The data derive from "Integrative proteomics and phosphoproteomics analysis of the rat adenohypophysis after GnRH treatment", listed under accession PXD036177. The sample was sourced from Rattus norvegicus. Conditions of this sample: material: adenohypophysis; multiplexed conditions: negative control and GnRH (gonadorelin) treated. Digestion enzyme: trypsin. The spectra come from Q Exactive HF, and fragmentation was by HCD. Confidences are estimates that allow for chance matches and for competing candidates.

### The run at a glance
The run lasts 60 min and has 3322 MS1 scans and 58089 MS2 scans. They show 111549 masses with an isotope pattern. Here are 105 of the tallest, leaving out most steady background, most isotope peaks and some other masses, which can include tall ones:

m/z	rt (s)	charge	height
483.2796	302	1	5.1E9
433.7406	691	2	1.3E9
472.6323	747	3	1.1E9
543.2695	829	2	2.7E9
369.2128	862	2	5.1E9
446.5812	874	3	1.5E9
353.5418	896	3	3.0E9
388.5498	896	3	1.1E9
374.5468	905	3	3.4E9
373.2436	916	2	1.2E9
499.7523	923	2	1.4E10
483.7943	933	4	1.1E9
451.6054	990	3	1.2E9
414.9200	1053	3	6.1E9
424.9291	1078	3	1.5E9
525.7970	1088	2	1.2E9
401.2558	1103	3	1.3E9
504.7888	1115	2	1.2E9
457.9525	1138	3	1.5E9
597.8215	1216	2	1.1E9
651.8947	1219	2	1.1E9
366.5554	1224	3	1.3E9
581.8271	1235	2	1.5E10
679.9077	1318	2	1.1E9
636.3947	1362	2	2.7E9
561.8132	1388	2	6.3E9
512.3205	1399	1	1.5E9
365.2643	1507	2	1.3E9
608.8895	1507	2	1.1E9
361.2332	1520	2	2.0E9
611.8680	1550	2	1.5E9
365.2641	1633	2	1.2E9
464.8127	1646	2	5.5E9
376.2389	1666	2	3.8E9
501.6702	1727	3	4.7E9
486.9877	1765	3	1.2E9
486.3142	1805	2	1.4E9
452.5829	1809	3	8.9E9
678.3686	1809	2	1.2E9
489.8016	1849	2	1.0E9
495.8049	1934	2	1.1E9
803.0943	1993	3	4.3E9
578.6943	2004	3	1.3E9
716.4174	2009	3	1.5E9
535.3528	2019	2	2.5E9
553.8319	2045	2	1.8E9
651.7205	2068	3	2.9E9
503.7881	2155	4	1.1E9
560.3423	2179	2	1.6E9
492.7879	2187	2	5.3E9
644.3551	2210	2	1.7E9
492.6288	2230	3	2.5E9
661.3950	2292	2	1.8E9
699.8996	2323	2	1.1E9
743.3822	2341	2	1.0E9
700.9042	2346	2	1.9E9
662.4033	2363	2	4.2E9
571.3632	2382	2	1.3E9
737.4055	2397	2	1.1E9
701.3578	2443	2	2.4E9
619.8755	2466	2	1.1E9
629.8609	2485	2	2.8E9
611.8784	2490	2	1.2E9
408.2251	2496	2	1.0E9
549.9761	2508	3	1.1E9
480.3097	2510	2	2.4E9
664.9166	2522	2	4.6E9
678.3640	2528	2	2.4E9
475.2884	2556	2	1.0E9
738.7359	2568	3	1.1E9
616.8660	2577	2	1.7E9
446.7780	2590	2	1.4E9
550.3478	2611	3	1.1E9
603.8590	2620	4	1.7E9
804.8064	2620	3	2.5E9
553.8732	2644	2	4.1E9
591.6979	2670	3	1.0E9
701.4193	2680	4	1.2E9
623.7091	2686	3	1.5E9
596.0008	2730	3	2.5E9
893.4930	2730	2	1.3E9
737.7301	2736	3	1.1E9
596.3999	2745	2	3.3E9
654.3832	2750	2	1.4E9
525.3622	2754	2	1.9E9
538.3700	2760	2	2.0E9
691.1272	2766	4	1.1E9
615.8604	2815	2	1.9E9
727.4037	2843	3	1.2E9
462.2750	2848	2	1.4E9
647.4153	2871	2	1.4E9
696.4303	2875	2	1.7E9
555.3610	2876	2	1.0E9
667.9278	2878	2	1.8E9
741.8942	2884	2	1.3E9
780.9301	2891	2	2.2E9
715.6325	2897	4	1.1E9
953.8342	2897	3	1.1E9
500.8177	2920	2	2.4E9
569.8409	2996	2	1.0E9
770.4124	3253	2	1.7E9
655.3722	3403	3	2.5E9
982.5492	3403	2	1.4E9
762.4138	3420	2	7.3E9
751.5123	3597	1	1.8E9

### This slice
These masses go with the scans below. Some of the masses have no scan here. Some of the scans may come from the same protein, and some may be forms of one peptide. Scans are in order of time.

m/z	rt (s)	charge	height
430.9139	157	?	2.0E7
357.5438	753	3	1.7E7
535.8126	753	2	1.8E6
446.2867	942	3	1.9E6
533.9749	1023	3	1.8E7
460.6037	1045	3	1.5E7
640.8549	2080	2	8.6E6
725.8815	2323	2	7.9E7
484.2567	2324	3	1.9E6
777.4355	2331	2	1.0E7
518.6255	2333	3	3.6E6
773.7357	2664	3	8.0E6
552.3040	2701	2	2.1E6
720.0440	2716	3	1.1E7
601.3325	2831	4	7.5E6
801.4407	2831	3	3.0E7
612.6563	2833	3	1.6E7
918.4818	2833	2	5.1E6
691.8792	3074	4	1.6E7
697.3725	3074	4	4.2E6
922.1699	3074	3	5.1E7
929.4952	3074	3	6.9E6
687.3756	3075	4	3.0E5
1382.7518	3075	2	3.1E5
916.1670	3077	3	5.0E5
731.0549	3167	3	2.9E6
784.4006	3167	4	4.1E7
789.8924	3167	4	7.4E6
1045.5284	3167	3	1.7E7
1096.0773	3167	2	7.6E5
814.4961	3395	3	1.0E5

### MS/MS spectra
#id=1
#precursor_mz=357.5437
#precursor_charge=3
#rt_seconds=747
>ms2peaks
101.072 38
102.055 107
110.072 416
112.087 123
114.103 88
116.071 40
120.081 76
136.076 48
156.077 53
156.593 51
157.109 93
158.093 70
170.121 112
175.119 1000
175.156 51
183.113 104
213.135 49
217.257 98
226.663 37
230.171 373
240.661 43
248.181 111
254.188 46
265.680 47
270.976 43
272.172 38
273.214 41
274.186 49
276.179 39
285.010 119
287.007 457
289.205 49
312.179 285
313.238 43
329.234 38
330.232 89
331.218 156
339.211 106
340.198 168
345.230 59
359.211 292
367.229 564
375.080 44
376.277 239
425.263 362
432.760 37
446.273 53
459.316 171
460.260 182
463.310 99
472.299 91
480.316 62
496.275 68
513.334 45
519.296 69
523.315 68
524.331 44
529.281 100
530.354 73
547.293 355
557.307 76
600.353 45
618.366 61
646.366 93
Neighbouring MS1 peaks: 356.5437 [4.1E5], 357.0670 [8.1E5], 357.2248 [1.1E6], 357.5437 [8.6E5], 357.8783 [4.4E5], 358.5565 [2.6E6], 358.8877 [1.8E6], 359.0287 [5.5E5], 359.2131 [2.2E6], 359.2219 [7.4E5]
Fragment annotation:
m/z 175.119: y1 +R
m/z 312.179: y2 +H
m/z 156.593: y2(2+)
m/z 425.263: y3 +I
m/z 213.135: y3(2+)
m/z 524.331: y4 +V
m/z 331.218: b1 +(+229.16)-T
m/z 460.260: b2 +E
m/z 547.293: b3 +S
m/z 646.366: b4 +V
m/z 157.109: y1-H2O
m/z 158.093: y1-NH3
m/z 529.281: b3-H2O
m/z 519.296: a3
m/z 618.366: a4
m/z 102.055: imm(E)
m/z 110.072: imm(H)
m/z 112.087: imm(R-NH3)
m/z 230.171: intact tag
Sequence: (+229.16)-TESVIHR (confidence 0.98)
Protein: Alpha-2 antiplasmin (Serpinf1, Q68G45)

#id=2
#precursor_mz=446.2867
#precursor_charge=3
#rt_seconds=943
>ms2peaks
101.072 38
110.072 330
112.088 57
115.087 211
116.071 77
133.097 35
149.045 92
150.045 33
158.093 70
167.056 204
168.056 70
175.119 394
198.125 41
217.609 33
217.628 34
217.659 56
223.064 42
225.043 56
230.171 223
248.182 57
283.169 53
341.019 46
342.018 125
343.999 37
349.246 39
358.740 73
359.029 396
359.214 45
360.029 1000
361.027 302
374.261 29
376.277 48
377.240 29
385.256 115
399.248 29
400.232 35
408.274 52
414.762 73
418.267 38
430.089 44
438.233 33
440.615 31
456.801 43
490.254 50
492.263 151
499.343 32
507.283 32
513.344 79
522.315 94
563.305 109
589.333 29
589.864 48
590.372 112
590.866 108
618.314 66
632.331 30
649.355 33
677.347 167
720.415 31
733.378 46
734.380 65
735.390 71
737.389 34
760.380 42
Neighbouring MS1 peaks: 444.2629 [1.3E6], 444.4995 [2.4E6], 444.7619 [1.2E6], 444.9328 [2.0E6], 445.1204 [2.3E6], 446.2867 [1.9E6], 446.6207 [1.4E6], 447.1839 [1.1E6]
Fragment annotation:
m/z 175.119: y1 +R
m/z 522.315: y4 +PIH
m/z 358.740: b2(2+) +(+229.16)-K(+229.16)E
m/z 408.274: b3(2+) +V
m/z 456.801: b4(2+) +P
m/z 513.344: b5(2+) +I
m/z 158.093: y1-NH3
m/z 440.615: parent-NH3(3+)
m/z 110.072: imm(H)
m/z 112.088: imm(R-NH3)
m/z 230.171: intact tag
Sequence: (+229.16)-K(+229.16)EVPIHR (confidence 0.99)
Protein: Staphylococcal nuclease domain-containing protein 1 (Snd1, Q66X93)

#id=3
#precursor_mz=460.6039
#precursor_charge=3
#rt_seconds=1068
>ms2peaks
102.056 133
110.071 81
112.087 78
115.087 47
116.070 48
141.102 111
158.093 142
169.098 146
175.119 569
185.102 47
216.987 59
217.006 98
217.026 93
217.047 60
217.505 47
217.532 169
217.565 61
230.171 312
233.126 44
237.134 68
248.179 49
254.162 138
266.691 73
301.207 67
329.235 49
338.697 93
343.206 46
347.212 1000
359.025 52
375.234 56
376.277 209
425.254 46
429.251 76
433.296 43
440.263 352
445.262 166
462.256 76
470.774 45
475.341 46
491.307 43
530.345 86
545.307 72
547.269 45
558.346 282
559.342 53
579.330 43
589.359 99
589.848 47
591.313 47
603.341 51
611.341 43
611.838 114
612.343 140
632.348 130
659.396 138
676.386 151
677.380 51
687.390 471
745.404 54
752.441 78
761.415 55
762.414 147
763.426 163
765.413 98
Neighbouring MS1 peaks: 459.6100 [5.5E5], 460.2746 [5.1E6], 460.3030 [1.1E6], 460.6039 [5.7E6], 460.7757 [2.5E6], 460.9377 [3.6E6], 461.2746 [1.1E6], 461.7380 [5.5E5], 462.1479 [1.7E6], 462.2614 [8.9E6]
Fragment annotation:
m/z 175.119: y1 +R
m/z 343.206: y3 +PA
m/z 440.263: y4 +P
m/z 347.212: y6(2+) +PR
m/z 301.207: b1 +(+229.16)-A
m/z 445.262: b3 +SG
m/z 558.346: b4 +L
m/z 687.390: b5 +E
m/z 470.774: b7(2+) +PR
m/z 603.341: b10(2+) +PPA
m/z 158.093: y1-NH3
m/z 676.386: y6-NH3
m/z 338.697: y6-NH3(2+)
m/z 659.396: a5
m/z 141.102: int PA-CO
m/z 169.098: int PA
m/z 254.162: int PR
m/z 102.056: imm(E)
m/z 112.087: imm(R-NH3)
m/z 230.171: intact tag
Sequence: (+229.16)-ASGLEPRPPAR (confidence 0.99)
Protein: BSD domain containing 1 (Bsdc1, A0A8I6AS17)

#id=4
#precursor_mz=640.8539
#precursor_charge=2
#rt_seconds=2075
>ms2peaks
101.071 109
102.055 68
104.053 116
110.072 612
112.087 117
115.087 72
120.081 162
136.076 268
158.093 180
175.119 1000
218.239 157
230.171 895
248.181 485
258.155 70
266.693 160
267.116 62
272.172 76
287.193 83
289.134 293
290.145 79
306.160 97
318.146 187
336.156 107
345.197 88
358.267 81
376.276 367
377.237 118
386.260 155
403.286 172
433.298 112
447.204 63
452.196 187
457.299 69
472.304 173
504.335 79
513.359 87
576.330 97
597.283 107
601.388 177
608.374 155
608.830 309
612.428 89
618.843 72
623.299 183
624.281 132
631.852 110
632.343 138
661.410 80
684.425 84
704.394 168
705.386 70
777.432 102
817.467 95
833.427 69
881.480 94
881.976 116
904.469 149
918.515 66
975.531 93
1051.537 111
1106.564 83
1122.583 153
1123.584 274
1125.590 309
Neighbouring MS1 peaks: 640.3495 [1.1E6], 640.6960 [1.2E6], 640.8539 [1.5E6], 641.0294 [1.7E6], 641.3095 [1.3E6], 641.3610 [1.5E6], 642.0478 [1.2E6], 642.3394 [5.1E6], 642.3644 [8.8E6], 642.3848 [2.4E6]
Fragment annotation:
m/z 175.119: y1 +R
m/z 306.160: y2 +M
m/z 833.427: y7
m/z 904.469: y8 +A
m/z 377.237: b1 +(+229.16)-F
m/z 576.330: b3 +AQ
m/z 704.394: b4 +Q
m/z 817.467: b5 +I
m/z 918.515: b6 +T
m/z 975.531: b7 +G
m/z 158.093: y1-NH3
m/z 289.134: y2-NH3
m/z 447.204: y4-NH3
m/z 631.852: parent-H2O(2+)
m/z 632.343: parent-NH3(2+)
m/z 101.071: imm(Q)
m/z 104.053: imm(M)
m/z 112.087: imm(R-NH3)
m/z 120.081: imm(F)
m/z 230.171: intact tag
Sequence: (+229.16)-FAQQITGMR (confidence 0.99)
Protein: Ras-related protein Rab-12 (Rab12, P35284)

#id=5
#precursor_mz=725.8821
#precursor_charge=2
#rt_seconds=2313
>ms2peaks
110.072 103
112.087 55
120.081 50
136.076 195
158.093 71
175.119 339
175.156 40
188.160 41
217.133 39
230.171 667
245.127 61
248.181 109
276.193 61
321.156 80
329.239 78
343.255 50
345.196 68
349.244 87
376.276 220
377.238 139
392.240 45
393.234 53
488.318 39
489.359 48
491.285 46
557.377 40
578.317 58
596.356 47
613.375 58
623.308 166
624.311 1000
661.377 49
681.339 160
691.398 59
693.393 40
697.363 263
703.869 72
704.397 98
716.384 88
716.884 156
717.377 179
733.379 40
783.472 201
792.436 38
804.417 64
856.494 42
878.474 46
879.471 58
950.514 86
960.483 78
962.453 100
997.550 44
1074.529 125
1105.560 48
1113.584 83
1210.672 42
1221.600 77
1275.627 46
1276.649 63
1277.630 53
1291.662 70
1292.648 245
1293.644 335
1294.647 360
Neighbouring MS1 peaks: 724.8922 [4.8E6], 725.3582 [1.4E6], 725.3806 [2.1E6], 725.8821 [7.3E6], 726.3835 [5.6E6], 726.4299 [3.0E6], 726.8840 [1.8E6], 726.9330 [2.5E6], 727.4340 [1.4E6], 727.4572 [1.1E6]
Fragment annotation:
m/z 175.119: y1 +R
m/z 960.483: y8
m/z 1074.529: y9 +N
m/z 377.238: b1 +(+229.16)-F
m/z 491.285: b2 +N
m/z 578.317: b3 +S
m/z 691.398: b4 +I
m/z 792.436: b5 +T
m/z 879.471: b6 +S
m/z 950.514: b7 +A
m/z 1113.584: b8 +Y
m/z 1276.649: b9 +Y
m/z 158.093: y1-NH3
m/z 321.156: y2-NH3
m/z 349.244: a1
m/z 716.884: parent-H2O(2+)
m/z 717.377: parent-NH3(2+)
m/z 112.087: imm(R-NH3)
m/z 120.081: imm(F)
m/z 136.076: imm(Y)
m/z 230.171: intact tag
Sequence: (+229.16)-FNSITSAYYR (confidence 0.99)
Protein: Ras-related protein Rab-12 (Rab12, P35284)

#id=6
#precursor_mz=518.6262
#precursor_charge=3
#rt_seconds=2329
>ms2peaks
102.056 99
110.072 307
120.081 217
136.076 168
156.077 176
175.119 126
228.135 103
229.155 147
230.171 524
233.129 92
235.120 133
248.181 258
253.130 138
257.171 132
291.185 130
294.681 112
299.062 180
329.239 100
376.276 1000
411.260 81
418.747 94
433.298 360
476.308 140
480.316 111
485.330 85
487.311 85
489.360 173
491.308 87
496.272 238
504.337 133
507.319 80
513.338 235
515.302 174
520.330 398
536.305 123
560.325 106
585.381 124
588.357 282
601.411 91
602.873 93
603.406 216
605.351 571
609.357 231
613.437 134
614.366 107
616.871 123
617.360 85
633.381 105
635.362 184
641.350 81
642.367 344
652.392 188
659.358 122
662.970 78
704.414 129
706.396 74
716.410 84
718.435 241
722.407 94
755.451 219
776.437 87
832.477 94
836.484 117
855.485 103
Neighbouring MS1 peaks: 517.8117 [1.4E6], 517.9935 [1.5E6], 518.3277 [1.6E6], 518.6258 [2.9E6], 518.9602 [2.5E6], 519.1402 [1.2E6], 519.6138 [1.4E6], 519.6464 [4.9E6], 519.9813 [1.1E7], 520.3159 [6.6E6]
Fragment annotation:
m/z 376.276: y1 +K(+229.16)
m/z 433.298: y2 +G
m/z 520.330: y3 +S
m/z 635.362: y4 +D
m/z 329.239: b1 +(+229.16)-V
m/z 476.308: b2 +F
m/z 605.351: b3 +E
m/z 718.435: b4 +L
m/z 832.477: b5 +N
m/z 102.056: imm(E)
m/z 120.081: imm(F)
m/z 230.171: intact tag
Sequence: (+229.16)-VFELNSDSGK(+229.16) (confidence 0.99)
Protein: BSD domain containing 1 (Bsdc1, A0A8I6AS17)

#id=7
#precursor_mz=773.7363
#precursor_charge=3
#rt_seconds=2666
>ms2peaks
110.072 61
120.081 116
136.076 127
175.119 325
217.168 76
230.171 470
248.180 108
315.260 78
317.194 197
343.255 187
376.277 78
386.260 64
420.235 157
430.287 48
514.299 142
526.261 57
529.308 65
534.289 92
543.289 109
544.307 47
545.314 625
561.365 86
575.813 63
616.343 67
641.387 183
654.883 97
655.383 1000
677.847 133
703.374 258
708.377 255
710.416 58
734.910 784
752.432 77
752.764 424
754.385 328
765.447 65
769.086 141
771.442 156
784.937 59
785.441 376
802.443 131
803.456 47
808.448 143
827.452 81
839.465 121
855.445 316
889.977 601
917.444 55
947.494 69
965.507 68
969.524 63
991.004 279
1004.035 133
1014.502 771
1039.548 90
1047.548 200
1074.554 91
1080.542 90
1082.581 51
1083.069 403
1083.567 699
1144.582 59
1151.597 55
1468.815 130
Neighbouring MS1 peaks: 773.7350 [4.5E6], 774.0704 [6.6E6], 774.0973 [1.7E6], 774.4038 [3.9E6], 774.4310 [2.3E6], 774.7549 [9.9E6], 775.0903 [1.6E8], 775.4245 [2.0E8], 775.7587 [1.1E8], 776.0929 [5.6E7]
Fragment annotation:
m/z 175.119: y1 +R
m/z 529.308: y5
m/z 616.343: y6 +S
m/z 703.374: y7 +S
m/z 802.443: y8 +V
m/z 965.507: y9 +Y
m/z 1080.542: y10 +D
m/z 514.299: b2 +(+229.16)-HF
m/z 710.416: b4 +PV
m/z 839.465: b5 +E
m/z 420.235: b5(2+)
m/z 534.289: b7(2+) +ID
m/z 677.847: b10(2+) +TAD
m/z 947.494: y9-H2O
m/z 575.813: b8-H2O(2+)
m/z 110.072: imm(H)
m/z 120.081: imm(F)
m/z 136.076: imm(Y)
m/z 230.171: intact tag
Sequence: (+229.16)-HFPVEIDTADYVSSGPSIR (confidence 0.99)
Protein: Mitochondrial ribosomal protein S35 (Predicted) (Mrps35, A6IN39)

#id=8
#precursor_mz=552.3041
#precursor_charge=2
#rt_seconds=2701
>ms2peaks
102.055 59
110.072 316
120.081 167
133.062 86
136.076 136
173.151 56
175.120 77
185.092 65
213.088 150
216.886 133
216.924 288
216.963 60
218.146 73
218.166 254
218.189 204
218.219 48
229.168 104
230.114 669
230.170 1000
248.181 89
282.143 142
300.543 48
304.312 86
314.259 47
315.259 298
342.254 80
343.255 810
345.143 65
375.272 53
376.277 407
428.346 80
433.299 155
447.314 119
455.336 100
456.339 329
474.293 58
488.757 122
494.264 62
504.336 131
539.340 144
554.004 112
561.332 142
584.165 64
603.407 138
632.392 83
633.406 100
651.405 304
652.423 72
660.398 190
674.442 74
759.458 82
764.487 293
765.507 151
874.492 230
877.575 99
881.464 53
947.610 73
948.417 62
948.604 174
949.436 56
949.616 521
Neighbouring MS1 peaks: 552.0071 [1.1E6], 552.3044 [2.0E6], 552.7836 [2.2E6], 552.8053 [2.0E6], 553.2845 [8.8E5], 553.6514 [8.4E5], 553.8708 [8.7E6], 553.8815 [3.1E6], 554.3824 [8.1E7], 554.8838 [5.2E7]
Fragment annotation:
m/z 133.062: y1 +N
m/z 230.114: y2 +P
m/z 345.143: y3 +D
m/z 343.255: b1 +(+229.16)-I
m/z 474.293: b2 +M
m/z 561.332: b3 +S
m/z 660.398: b4 +V
m/z 759.458: b5 +V
m/z 874.492: b6 +D
m/z 213.088: y2-NH3
m/z 315.259: a1
m/z 230.170: intact tag
Sequence: (+229.16)-IMSVVDPN (confidence 0.99)
Protein: Alpha-actinin-4 (Actn4, Q9QXQ0)

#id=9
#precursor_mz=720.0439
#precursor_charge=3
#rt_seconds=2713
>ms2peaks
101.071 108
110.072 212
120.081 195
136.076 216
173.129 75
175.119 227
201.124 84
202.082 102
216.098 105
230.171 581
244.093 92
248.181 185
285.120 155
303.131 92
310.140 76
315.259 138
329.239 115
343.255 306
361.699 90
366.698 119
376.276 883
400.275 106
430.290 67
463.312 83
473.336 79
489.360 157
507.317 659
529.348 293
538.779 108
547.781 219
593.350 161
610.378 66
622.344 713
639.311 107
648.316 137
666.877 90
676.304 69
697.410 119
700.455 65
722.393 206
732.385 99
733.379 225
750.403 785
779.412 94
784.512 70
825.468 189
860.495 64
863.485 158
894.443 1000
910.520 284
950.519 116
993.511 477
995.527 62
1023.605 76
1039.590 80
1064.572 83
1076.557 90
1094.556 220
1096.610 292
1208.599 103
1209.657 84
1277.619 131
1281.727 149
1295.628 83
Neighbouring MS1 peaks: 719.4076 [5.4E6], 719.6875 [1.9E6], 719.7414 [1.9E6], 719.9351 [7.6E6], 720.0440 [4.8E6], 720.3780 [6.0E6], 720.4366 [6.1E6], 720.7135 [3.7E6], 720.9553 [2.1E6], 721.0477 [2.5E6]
Fragment annotation:
m/z 376.276: y1 +K(+229.16)
m/z 507.317: y2 +M
m/z 622.344: y3 +D
m/z 750.403: y4 +Q
m/z 863.485: y5 +L
m/z 950.519: y6 +S
m/z 1064.572: y7 +N
m/z 343.255: b1 +(+229.16)-L
m/z 430.290: b2 +S
m/z 593.350: b3 +Y
m/z 722.393: b4 +E
m/z 779.412: b5 +G
m/z 894.443: b6 +D
m/z 993.511: b7 +V
m/z 1094.556: b8 +T
m/z 1208.599: b9 +N
m/z 1295.628: b10 +S
m/z 732.385: y4-H2O
m/z 733.379: y4-NH3
m/z 366.698: y4-H2O(2+)
m/z 1076.557: b8-H2O
m/z 1277.619: b10-H2O
m/z 315.259: a1
m/z 173.129: int VT-CO
m/z 201.124: int VT
m/z 202.082: int NS
m/z 216.098: int TN
m/z 244.093: int QD
m/z 285.120: int TNS-H2O
m/z 303.131: int TNS
m/z 101.071: imm(Q)
m/z 136.076: imm(Y)
m/z 230.171: intact tag
Sequence: (+229.16)-LSYEGDVTNSLQDMK(+229.16) (confidence 0.99)
Protein: Alpha-2 antiplasmin (Serpinf1, Q68G45)

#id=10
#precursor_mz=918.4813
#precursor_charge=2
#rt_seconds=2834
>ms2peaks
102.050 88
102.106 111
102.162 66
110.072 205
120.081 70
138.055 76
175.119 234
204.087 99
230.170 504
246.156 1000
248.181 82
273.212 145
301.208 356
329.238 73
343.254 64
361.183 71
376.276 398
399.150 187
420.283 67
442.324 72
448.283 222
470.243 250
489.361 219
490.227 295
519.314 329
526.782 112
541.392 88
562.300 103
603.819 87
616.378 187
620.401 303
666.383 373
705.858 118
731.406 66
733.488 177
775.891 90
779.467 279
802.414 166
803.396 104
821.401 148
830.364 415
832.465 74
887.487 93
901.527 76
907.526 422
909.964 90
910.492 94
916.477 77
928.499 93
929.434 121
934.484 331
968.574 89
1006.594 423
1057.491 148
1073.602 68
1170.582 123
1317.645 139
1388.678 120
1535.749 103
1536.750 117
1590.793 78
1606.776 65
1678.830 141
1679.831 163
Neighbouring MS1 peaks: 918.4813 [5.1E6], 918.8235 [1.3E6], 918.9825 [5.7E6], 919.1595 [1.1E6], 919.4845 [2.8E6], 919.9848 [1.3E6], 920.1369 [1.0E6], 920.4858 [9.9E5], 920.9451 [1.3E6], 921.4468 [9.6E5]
Fragment annotation:
m/z 175.119: y1 +R
m/z 246.156: y2 +A
m/z 361.183: y3 +D
m/z 490.227: y4 +E
m/z 830.364: y7 +PQD
m/z 929.434: y8 +V
m/z 1057.491: y9 +Q
m/z 1170.582: y10 +I
m/z 1317.645: y11 +F
m/z 1388.678: y12 +A
m/z 1535.749: y13 +F
m/z 301.208: b1 +(+229.16)-A
m/z 519.314: b3 +FA
m/z 666.383: b4 +F
m/z 779.467: b5 +I
m/z 907.526: b6 +Q
m/z 1006.594: b7 +V
m/z 1590.793: b12
m/z 273.212: a1
m/z 420.283: a2
m/z 909.964: parent-NH3(2+)
m/z 120.081: imm(F)
m/z 230.170: intact tag
m/z 1536.750: y13 isotope
Sequence: (+229.16)-AFAFIQVPQDEDAR (confidence 0.99)
Protein: Staphylococcal nuclease domain-containing protein 1 (Snd1, Q66X93)

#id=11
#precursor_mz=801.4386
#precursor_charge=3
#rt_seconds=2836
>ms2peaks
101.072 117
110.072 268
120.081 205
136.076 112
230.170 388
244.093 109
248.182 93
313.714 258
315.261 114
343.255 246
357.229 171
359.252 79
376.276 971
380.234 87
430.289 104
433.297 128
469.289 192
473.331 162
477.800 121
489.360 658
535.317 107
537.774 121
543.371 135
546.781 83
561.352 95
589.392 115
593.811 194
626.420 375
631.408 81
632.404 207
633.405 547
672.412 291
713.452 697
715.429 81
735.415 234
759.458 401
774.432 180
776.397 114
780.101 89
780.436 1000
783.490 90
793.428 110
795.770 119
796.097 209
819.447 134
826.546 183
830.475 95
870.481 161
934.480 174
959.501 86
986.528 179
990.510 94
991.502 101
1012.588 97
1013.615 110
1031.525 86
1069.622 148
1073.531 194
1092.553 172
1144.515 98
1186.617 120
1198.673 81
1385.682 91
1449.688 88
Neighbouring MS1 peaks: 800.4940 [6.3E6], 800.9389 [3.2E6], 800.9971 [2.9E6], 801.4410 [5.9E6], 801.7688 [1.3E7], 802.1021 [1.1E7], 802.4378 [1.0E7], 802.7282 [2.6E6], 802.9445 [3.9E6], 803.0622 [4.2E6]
Fragment annotation:
m/z 376.276: y1 +K(+229.16)
m/z 489.360: y2 +L
m/z 626.420: y3 +H
m/z 313.714: y3(2+)
m/z 713.452: y4 +S
m/z 357.229: y4(2+)
m/z 826.546: y5 +L
m/z 477.800: y6(2+) +Q
m/z 1069.622: y7 +D
m/z 535.317: y7(2+)
m/z 1198.673: y8 +E
m/z 735.415: y11(2+) +GTL
m/z 343.255: b1 +(+229.16)-I
m/z 430.289: b2 +S
m/z 543.371: b3 +I
m/z 672.412: b4 +E
m/z 819.447: b5 +M(+15.99)
m/z 990.510: b7 +NG
m/z 359.252: y1-NH3
m/z 469.289: y6-NH3(2+)
m/z 315.261: a1
m/z 795.770: parent-NH3(3+)
m/z 244.093: int DQ
m/z 101.072: imm(Q)
m/z 110.072: imm(H)
m/z 230.170: intact tag
m/z 796.097: parent-NH3(3+) isotope
Sequence: (+229.16)-ISIEM(+15.99)NGTLEDQLSHLK(+229.16) (confidence 0.99)
Protein: Alpha-actinin-4 (Actn4, Q9QXQ0)

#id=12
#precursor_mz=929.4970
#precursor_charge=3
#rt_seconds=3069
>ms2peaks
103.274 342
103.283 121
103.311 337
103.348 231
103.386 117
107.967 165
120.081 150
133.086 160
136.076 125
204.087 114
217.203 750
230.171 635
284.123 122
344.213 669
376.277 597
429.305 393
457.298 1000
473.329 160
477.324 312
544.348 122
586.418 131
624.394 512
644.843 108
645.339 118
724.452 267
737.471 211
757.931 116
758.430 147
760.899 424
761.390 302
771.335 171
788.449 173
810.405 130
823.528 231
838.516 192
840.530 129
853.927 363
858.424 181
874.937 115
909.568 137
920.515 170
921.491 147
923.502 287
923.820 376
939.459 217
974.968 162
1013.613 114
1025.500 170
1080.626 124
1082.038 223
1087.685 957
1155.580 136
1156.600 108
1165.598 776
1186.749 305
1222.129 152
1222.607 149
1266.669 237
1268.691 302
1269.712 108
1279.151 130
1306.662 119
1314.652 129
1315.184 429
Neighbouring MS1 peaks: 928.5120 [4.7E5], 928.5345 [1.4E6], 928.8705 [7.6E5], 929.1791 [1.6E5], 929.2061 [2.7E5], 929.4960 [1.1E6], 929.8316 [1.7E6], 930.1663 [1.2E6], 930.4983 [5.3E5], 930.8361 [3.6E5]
Fragment annotation: nothing assigned
Sequence: none found

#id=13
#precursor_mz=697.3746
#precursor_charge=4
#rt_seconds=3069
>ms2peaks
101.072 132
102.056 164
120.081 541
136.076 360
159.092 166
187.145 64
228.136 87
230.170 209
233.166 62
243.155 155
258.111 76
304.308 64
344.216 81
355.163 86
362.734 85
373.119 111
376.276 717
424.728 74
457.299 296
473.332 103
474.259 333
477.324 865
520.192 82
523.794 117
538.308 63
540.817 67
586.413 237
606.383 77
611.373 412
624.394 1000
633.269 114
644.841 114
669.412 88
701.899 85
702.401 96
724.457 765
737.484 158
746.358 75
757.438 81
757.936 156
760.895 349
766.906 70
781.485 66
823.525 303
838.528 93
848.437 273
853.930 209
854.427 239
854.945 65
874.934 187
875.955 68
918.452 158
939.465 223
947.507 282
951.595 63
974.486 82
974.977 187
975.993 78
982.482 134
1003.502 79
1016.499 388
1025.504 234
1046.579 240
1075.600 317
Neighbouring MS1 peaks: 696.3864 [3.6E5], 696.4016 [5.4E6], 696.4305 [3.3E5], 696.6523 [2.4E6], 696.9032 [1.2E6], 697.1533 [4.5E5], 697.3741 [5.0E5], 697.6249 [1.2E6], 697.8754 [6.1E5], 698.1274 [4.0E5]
Fragment annotation:
m/z 376.276: y1 +K(+229.16)
m/z 477.324: y2 +T
m/z 624.394: y3 +F
m/z 737.484: y4 +L
m/z 838.528: y5 +T
m/z 853.930: y13(2+)
m/z 918.452: y14(2+) +E
m/z 982.482: y15(2+) +Q
m/z 344.216: b1 +(+229.16)-N
m/z 457.299: b2 +L
m/z 611.373: b4 +PG
m/z 724.457: b5 +L
m/z 823.525: b6 +V
m/z 951.595: b7 +Q
m/z 606.383: y3-H2O
m/z 228.136: int VQ
m/z 258.111: int QE
m/z 101.072: imm(Q)
m/z 102.056: imm(E)
m/z 120.081: imm(F)
m/z 230.170: intact tag
m/z 854.427: y13(2+) isotope
Sequence: (+229.16)-NLPGLVQEGEPFSEEATLFTK(+229.16), carrying a sodium ion in place of a proton (+21.982 Da) at an undetermined site (confidence 0.90)
Protein: Staphylococcal nuclease domain-containing protein 1 (Snd1, Q66X93)

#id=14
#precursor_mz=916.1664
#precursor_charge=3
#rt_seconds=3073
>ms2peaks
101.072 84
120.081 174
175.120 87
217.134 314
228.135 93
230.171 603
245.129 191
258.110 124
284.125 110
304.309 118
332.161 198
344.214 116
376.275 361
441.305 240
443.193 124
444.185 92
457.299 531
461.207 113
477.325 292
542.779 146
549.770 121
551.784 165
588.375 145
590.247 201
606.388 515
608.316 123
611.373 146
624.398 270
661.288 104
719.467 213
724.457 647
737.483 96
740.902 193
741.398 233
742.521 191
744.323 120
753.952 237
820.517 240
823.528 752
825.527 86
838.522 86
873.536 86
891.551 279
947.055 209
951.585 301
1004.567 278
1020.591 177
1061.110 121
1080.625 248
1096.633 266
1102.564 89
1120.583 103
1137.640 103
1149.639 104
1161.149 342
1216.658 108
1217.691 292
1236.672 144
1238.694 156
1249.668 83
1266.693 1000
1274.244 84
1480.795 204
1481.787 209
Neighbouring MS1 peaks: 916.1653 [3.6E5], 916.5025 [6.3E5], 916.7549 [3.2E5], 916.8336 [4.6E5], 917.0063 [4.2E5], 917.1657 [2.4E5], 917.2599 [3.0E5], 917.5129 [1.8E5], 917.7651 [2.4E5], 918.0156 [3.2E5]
Fragment annotation: nothing assigned
Sequence: no reliable match

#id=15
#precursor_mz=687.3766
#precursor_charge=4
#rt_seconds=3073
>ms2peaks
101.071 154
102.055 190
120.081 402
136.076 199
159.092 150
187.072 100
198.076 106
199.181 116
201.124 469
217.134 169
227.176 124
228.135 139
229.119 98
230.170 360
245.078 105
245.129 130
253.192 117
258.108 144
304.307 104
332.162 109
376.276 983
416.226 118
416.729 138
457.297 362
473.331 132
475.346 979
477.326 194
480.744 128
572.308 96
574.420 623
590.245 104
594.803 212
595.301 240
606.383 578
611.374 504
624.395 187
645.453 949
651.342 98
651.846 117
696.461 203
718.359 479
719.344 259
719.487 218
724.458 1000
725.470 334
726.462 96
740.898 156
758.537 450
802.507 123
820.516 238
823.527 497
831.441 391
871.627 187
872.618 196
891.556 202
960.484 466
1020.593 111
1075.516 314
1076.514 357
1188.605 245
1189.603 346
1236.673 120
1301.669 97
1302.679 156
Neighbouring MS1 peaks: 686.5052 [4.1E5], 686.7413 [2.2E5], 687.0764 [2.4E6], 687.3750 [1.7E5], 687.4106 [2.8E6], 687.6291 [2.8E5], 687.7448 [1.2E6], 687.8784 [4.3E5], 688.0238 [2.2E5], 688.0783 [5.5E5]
Against scan 13, this peptide measures about 39.99 Da lighter. Shared peaks include that scan's b2, b4, b5, b6, y1, y2 and y3.
Fragment annotation:
m/z 376.276: y1 +K(+229.16)
m/z 477.326: y2 +T
m/z 624.395: y3 +F
m/z 820.516: y5 +T(-18.01)L
m/z 891.556: y6 +A
m/z 1020.593: y7 +E
m/z 1236.673: y9 +SE
m/z 740.898: y11(2+) +PF
m/z 457.297: b2 +(+229.16)-NL
m/z 611.374: b4 +PG
m/z 724.458: b5 +L
m/z 823.527: b6 +V
m/z 606.383: y3-H2O
m/z 802.507: y5-H2O
m/z 696.461: a5
m/z 332.162: int PFS
m/z 590.245: int PFSEE
m/z 101.071: imm(Q)
m/z 102.055: imm(E)
m/z 120.081: imm(F)
m/z 230.170: intact tag
Sequence: (+229.16)-NLPGLVQEGEPFSEEAT(-18.01)LFTK(+229.16) (confidence 0.80)
Protein: Staphylococcal nuclease domain-containing protein 1 (Snd1, Q66X93), if the peptide is right

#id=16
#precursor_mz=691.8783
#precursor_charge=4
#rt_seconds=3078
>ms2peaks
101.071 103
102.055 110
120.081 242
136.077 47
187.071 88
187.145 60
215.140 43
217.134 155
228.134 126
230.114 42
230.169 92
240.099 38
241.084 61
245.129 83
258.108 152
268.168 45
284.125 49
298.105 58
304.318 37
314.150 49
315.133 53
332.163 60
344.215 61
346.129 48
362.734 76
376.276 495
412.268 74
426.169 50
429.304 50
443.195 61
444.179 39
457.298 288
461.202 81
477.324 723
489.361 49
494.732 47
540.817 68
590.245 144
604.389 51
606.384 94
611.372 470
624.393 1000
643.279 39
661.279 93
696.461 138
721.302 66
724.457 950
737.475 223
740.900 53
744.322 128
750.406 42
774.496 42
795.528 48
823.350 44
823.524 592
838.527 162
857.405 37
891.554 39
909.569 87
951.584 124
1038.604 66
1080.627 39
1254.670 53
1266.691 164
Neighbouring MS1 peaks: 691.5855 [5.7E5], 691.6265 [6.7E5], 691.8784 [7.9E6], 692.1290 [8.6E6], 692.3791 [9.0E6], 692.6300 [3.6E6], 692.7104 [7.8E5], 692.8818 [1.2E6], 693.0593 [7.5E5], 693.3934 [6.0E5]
Against scan 13, this peptide measures about 21.99 Da lighter. The peaks in common include that scan's b5, b6, b7, y1, y2, y3, y4 and y5.
Fragment annotation:
m/z 376.276: y1 +K(+229.16)
m/z 477.324: y2 +T
m/z 624.393: y3 +F
m/z 737.475: y4 +L
m/z 838.527: y5 +T
m/z 909.569: y6 +A
m/z 1038.604: y7 +E
m/z 1254.670: y9 +SE
m/z 344.215: b1 +(+229.16)-N
m/z 457.298: b2 +L
m/z 611.372: b4 +PG
m/z 724.457: b5 +L
m/z 823.524: b6 +V
m/z 951.584: b7 +Q
m/z 1080.627: b8 +E
m/z 1266.691: b10 +GE
m/z 606.384: y3-H2O
m/z 891.554: y6-H2O
m/z 740.900: y11-H2O(2+)
m/z 429.304: a2
m/z 696.461: a5
m/z 795.528: a6
m/z 187.071: int EG
m/z 187.145: int TL-CO
m/z 215.140: int TL
m/z 217.134: int PF-CO
m/z 228.134: int VQ
m/z 230.114: int QE-CO
m/z 240.099: int QE-H2O
m/z 245.129: int PF
m/z 258.108: int QE
m/z 268.168: int LPG
m/z 284.125: int GEP
m/z 314.150: int PFS-H2O
m/z 315.133: int QEG
m/z 332.163: int PFS
m/z 461.202: int EPFS
m/z 590.245: int PFSEE
m/z 661.279: int PFSEEA
m/z 101.071: imm(Q)
m/z 102.055: imm(E)
m/z 120.081: imm(F)
m/z 230.169: intact tag
Sequence: (+229.16)-NLPGLVQEGEPFSEEATLFTK(+229.16) (confidence 0.99)
Protein: Staphylococcal nuclease domain-containing protein 1 (Snd1, Q66X93)

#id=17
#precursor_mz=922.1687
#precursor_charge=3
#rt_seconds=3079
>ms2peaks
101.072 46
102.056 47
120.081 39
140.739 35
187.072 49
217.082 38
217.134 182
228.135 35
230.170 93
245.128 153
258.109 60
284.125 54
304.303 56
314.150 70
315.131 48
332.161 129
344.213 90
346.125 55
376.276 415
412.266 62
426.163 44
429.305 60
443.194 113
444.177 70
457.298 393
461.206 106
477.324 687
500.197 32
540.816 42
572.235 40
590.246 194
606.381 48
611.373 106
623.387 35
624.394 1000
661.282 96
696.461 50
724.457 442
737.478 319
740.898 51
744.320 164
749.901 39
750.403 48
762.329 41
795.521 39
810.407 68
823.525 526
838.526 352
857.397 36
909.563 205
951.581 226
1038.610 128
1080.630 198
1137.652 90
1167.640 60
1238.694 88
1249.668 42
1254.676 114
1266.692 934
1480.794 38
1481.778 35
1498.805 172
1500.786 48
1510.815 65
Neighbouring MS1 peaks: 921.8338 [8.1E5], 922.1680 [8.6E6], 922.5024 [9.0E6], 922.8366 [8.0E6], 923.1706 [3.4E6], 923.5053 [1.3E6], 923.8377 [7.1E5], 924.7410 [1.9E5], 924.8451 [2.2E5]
The same neutral mass as scan 16, in a different charge state and at about the same time. Shared peaks include that scan's y1, y2, y3, y4, y5, y6, y7 and y9.
Fragment annotation:
m/z 376.276: y1 +K(+229.16)
m/z 477.324: y2 +T
m/z 624.394: y3 +F
m/z 737.478: y4 +L
m/z 838.526: y5 +T
m/z 909.563: y6 +A
m/z 1038.610: y7 +E
m/z 1167.640: y8 +E
m/z 1254.676: y9 +S
m/z 1498.805: y11 +PF
m/z 749.901: y11(2+)
m/z 344.213: b1 +(+229.16)-N
m/z 457.298: b2 +L
m/z 611.373: b4 +PG
m/z 724.457: b5 +L
m/z 823.525: b6 +V
m/z 951.581: b7 +Q
m/z 1080.630: b8 +E
m/z 1137.652: b9 +G
m/z 1266.692: b10 +E
m/z 1510.815: b12 +PF
m/z 606.381: y3-H2O
m/z 1480.794: y11-H2O
m/z 1481.778: y11-NH3
m/z 740.898: y11-H2O(2+)
m/z 1249.668: b10-NH3
m/z 429.305: a2
m/z 696.461: a5
m/z 1238.694: a10
m/z 187.072: int EG
m/z 217.082: int SE
m/z 217.134: int PF-CO
m/z 228.135: int VQ
m/z 245.128: int PF
m/z 258.109: int QE
m/z 284.125: int GEP
m/z 314.150: int PFS-H2O
m/z 315.131: int QEG
m/z 332.161: int PFS
m/z 346.125: int SEE
m/z 444.177: int QEGE
m/z 461.206: int EPFS
m/z 590.246: int PFSEE
m/z 661.282: int PFSEEA
m/z 101.072: imm(Q)
m/z 102.056: imm(E)
m/z 120.081: imm(F)
m/z 230.170: intact tag
m/z 750.403: y11(2+) isotope
Sequence: (+229.16)-NLPGLVQEGEPFSEEATLFTK(+229.16) (confidence 0.99)
Protein: Staphylococcal nuclease domain-containing protein 1 (Snd1, Q66X93)

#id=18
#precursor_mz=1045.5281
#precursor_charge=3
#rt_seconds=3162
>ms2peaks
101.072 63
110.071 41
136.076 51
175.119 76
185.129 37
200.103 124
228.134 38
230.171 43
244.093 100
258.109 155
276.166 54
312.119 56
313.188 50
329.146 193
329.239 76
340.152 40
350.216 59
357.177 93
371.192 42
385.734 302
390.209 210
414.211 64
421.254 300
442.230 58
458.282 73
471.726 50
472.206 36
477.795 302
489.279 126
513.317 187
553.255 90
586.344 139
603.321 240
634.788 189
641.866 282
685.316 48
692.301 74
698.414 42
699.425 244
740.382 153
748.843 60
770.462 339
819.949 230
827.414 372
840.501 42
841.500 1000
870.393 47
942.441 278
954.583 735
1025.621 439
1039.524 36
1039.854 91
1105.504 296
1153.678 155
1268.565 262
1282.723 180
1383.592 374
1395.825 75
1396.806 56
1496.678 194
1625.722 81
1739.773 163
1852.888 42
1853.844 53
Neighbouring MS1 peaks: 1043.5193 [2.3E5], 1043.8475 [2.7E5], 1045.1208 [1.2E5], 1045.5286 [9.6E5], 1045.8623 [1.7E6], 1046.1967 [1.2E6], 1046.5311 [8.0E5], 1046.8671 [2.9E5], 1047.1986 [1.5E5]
Fragment annotation:
m/z 175.119: y1 +R
m/z 276.166: y2 +T
m/z 390.209: y3 +N
m/z 489.279: y4 +V
m/z 603.321: y5 +N
m/z 740.382: y6 +H
m/z 827.414: y7 +S
m/z 414.211: y7(2+)
m/z 942.441: y8 +D
m/z 471.726: y8(2+)
m/z 1105.504: y9 +Y
m/z 553.255: y9(2+)
m/z 1268.565: y10 +Y
m/z 634.788: y10(2+)
m/z 1383.592: y11 +D
m/z 692.301: y11(2+)
m/z 1496.678: y12 +L
m/z 748.843: y12(2+)
m/z 1625.722: y13 +E
m/z 1739.773: y14 +N
m/z 870.393: y14(2+)
m/z 329.239: b1 +(+229.16)-V
m/z 458.282: b2 +E
m/z 586.344: b3 +Q
m/z 699.425: b4 +I
m/z 770.462: b5 +A
m/z 841.500: b6 +A
m/z 954.583: b7 +I
m/z 1025.621: b8 +A
m/z 1153.678: b9 +Q
m/z 1282.723: b10 +E
m/z 1039.524: parent-H2O(3+)
m/z 1039.854: parent-NH3(3+)
m/z 185.129: int IA
m/z 200.103: int AQ
m/z 228.134: int LN
m/z 244.093: int NE
m/z 258.109: int EQ
m/z 313.188: int QIA
m/z 329.146: int AQE
m/z 357.177: int ELN
m/z 371.192: int EQI
m/z 442.230: int EQIA
m/z 472.206: int NELD
m/z 101.072: imm(Q)
m/z 110.071: imm(H)
m/z 136.076: imm(Y)
m/z 230.171: intact tag
Sequence: (+229.16)-VEQIAAIAQELNELDYYDSHNVNTR (confidence 0.99)
Protein: Alpha-actinin-4 (Actn4, Q9QXQ0)

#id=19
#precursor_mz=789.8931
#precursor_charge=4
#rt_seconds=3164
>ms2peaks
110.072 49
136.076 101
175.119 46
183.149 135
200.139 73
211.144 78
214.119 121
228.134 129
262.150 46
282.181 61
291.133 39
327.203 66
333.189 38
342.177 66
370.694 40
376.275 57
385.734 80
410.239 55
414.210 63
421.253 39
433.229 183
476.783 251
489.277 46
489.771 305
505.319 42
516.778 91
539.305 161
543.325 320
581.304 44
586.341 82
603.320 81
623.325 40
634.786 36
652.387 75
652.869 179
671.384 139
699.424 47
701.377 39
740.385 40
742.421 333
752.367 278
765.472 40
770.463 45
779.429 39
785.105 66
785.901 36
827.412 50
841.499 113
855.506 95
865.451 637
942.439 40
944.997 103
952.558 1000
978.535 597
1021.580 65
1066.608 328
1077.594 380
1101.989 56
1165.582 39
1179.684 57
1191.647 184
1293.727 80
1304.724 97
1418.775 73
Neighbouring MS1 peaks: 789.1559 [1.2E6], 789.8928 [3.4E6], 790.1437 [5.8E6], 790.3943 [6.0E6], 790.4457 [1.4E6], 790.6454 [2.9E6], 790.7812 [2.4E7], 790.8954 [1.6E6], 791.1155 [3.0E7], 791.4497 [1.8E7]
Fragment annotation:
m/z 175.119: y1 +R
m/z 489.277: y4 +VNT
m/z 603.320: y5 +N
m/z 740.385: y6 +H
m/z 370.694: y6(2+)
m/z 827.412: y7 +S
m/z 414.210: y7(2+)
m/z 942.439: y8 +D
m/z 634.786: y10(2+) +YY
m/z 1101.989: y18(2+)
m/z 586.341: b3 +(+229.16)-VEQ
m/z 699.424: b4 +I
m/z 770.463: b5 +A
m/z 841.499: b6 +A
m/z 110.072: imm(H)
m/z 136.076: imm(Y)
Sequence: (+229.16)-VEQIAAIAQELNELDYYDSHNVNTR + a sodium ion in place of a proton (+21.982 Da) (site open) (confidence 0.40)
Protein: Alpha-actinin-4 (Actn4, Q9QXQ0), if the peptide is right

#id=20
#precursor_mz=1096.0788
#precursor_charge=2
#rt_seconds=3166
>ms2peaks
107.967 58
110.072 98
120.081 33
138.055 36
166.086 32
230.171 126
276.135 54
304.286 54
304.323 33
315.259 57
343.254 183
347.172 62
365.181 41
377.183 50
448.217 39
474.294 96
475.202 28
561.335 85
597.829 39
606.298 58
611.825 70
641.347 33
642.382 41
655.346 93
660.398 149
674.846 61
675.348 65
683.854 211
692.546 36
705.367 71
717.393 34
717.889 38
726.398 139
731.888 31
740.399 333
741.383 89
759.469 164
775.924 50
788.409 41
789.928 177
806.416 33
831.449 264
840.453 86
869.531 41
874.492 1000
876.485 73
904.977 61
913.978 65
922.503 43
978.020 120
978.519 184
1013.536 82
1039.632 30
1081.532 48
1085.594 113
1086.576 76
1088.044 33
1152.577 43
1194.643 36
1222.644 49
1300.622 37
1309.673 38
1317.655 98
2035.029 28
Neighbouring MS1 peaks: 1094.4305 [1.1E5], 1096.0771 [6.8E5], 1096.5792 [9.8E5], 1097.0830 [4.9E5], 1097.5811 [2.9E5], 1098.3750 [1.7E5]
Compared with scan 8, this peptide measures about 1087.55 Da heavier. Shared peaks include that scan's b1, b2, b3, b4, b5 and b6. Moved by the same mass: that scan's y2 to 1317.655 (y12 here).
Fragment annotation:
m/z 166.086: y1 +F
m/z 365.181: y3 +QA
m/z 1317.655: y12
m/z 343.254: b1 +(+229.16)-I
m/z 474.294: b2 +M
m/z 561.335: b3 +S
m/z 660.398: b4 +V
m/z 759.469: b5 +V
m/z 874.492: b6 +D
m/z 1085.594: b8 +PN
m/z 1222.644: b9 +H
m/z 611.825: b9(2+)
m/z 1309.673: b10 +S
m/z 655.346: b10(2+)
m/z 683.854: b11(2+) +G
m/z 740.399: b12(2+) +L
m/z 789.928: b13(2+) +V
m/z 840.453: b14(2+) +T
m/z 913.978: b15(2+) +F
m/z 978.020: b16(2+) +Q
m/z 1013.536: b17(2+) +A
m/z 347.172: y3-H2O
m/z 1300.622: y12-NH3
m/z 642.382: b4-H2O
m/z 674.846: b11-H2O(2+)
m/z 675.348: b11-NH3(2+)
m/z 731.888: b12-NH3(2+)
m/z 831.449: b14-H2O(2+)
m/z 904.977: b15-H2O(2+)
m/z 315.259: a1
m/z 1194.643: a9
m/z 276.135: int FQ
m/z 377.183: int TFQ
m/z 448.217: int TFQA
m/z 606.298: int PNHSGL
m/z 110.072: imm(H)
m/z 120.081: imm(F)
m/z 230.171: intact tag
m/z 978.519: b16(2+) isotope
Sequence: (+229.16)-IMSVVDPNHSGLVTFQAF (confidence 0.99)
Protein: Alpha-actinin-4 (Actn4, Q9QXQ0)

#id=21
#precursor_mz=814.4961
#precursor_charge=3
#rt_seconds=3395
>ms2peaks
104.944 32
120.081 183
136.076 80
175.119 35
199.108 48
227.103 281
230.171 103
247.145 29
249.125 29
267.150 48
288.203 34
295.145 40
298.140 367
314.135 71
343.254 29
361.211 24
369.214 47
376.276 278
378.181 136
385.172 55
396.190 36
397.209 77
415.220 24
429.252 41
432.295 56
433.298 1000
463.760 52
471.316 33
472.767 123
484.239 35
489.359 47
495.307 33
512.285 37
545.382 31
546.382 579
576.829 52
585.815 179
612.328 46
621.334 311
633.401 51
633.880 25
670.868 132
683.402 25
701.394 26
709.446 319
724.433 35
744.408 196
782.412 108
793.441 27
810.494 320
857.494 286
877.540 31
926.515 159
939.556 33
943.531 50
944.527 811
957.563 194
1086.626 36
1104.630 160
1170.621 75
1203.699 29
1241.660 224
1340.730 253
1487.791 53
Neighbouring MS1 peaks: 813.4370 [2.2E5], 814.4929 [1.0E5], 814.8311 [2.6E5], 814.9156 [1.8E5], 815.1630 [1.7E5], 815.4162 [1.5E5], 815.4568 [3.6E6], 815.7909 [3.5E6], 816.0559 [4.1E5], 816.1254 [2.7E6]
Fragment annotation:
m/z 376.276: y1 +K(+229.16)
m/z 489.359: y2 +I
m/z 546.382: y3 +G
m/z 877.540: y6 +MLS
m/z 495.307: b7(2+)
m/z 576.829: b8(2+) +Y
m/z 724.433: b11-H2O(2+)
m/z 136.076: imm(Y)
m/z 230.171: intact tag
Sequence: (+229.16)-ALLLPDHYLVTVMLSGIK(+229.16) (confidence 0.90)
Protein: Staphylococcal nuclease domain-containing protein 1 (Snd1, Q66X93)
Likely co-fragmented peptide: (+229.16)-LQSGELSPEAVFFTYLGK(+229.16)/3 at m/z 815.46, with y2 433.298, b2 471.316, y4 709.446, b5 744.408, y5 810.494, b6 857.494, b7 944.527, y6 957.563, y7 1104.630, b9 1170.621, y8 1203.699, b10 1241.660, b11 1340.730, b12 1487.791

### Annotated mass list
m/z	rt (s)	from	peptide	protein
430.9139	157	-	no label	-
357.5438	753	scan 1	(+229.16)-TESVIHR	Serpinf1
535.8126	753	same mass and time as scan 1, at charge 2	(+229.16)-TESVIHR	Serpinf1
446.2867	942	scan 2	(+229.16)-K(+229.16)EVPIHR	Snd1
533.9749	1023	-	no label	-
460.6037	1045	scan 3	(+229.16)-ASGLEPRPPAR	Bsdc1
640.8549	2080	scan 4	(+229.16)-FAQQITGMR	Rab12
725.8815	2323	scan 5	(+229.16)-FNSITSAYYR	Rab12
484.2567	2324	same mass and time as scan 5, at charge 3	(+229.16)-FNSITSAYYR	Rab12
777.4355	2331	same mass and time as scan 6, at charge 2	(+229.16)-VFELNSDSGK(+229.16)	Bsdc1
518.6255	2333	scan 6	(+229.16)-VFELNSDSGK(+229.16)	Bsdc1
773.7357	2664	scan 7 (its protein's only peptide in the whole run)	(+229.16)-HFPVEIDTADYVSSGPSIR	Mrps35 (rests on one peptide)
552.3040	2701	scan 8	(+229.16)-IMSVVDPN	Actn4
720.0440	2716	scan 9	(+229.16)-LSYEGDVTNSLQDMK(+229.16)	Serpinf1
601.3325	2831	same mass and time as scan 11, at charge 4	(+229.16)-ISIEM(+15.99)NGTLEDQLSHLK(+229.16)	Actn4
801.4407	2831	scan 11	(+229.16)-ISIEM(+15.99)NGTLEDQLSHLK(+229.16)	Actn4
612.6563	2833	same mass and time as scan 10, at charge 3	(+229.16)-AFAFIQVPQDEDAR	Snd1
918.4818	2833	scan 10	(+229.16)-AFAFIQVPQDEDAR	Snd1
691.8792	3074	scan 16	(+229.16)-NLPGLVQEGEPFSEEATLFTK(+229.16)	Snd1
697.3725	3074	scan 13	(+229.16)-NLPGLVQEGEPFSEEATLFTK(+229.16) with a sodium ion in place of a proton (+21.982 Da) (unlocalised)	Snd1
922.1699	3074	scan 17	(+229.16)-NLPGLVQEGEPFSEEATLFTK(+229.16)	Snd1
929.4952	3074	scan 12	no label	-
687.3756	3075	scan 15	(+229.16)-NLPGLVQEGEPFSEEAT(-18.01)LFTK(+229.16) (uncertain)	Snd1, if the peptide is right
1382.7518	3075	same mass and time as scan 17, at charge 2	(+229.16)-NLPGLVQEGEPFSEEATLFTK(+229.16)	Snd1
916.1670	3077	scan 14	no label	-
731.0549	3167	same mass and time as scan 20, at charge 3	(+229.16)-IMSVVDPNHSGLVTFQAF	Actn4
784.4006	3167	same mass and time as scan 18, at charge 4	(+229.16)-VEQIAAIAQELNELDYYDSHNVNTR	Actn4
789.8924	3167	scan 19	(+229.16)-VEQIAAIAQELNELDYYDSHNVNTR, carrying a sodium ion in place of a proton (+21.982 Da) at an undetermined site (only a guess)	Actn4, if the peptide is right
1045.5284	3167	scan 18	(+229.16)-VEQIAAIAQELNELDYYDSHNVNTR	Actn4
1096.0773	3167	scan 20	(+229.16)-IMSVVDPNHSGLVTFQAF	Actn4
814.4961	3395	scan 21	(+229.16)-ALLLPDHYLVTVMLSGIK(+229.16)	Snd1

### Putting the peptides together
- Scans 1 and 9: 2 peptides of Alpha-2 antiplasmin (Serpinf1, Q68G45). These scans cover residues 100-106 and 319-333 of its 418 residues.
- Scans 2, 10, 13, 16, 17 and 21: 4 peptides of Staphylococcal nuclease domain-containing protein 1 (Snd1, Q66X93). These scans cover residues 209-226, 496-502, 565-585 and 796-809 of its 909 residues. Scan 15 may belong here too.
- Scans 3 and 6: 2 peptides of BSD domain containing 1 (Bsdc1, A0A8I6AS17). These scans cover residues 347-357 and 371-380 of its 434 residues.
- Scans 4 and 5: 2 peptides of Ras-related protein Rab-12 (Rab12, P35284). These scans cover residues 103-112 and 172-180 of its 243 residues.
- Scans 8, 11, 18 and 20: 4 peptides of Alpha-actinin-4 (Actn4, Q9QXQ0). These scans cover residues 470-494, 675-691 and 814-831 of its 911 residues. Scan 19 may belong here too.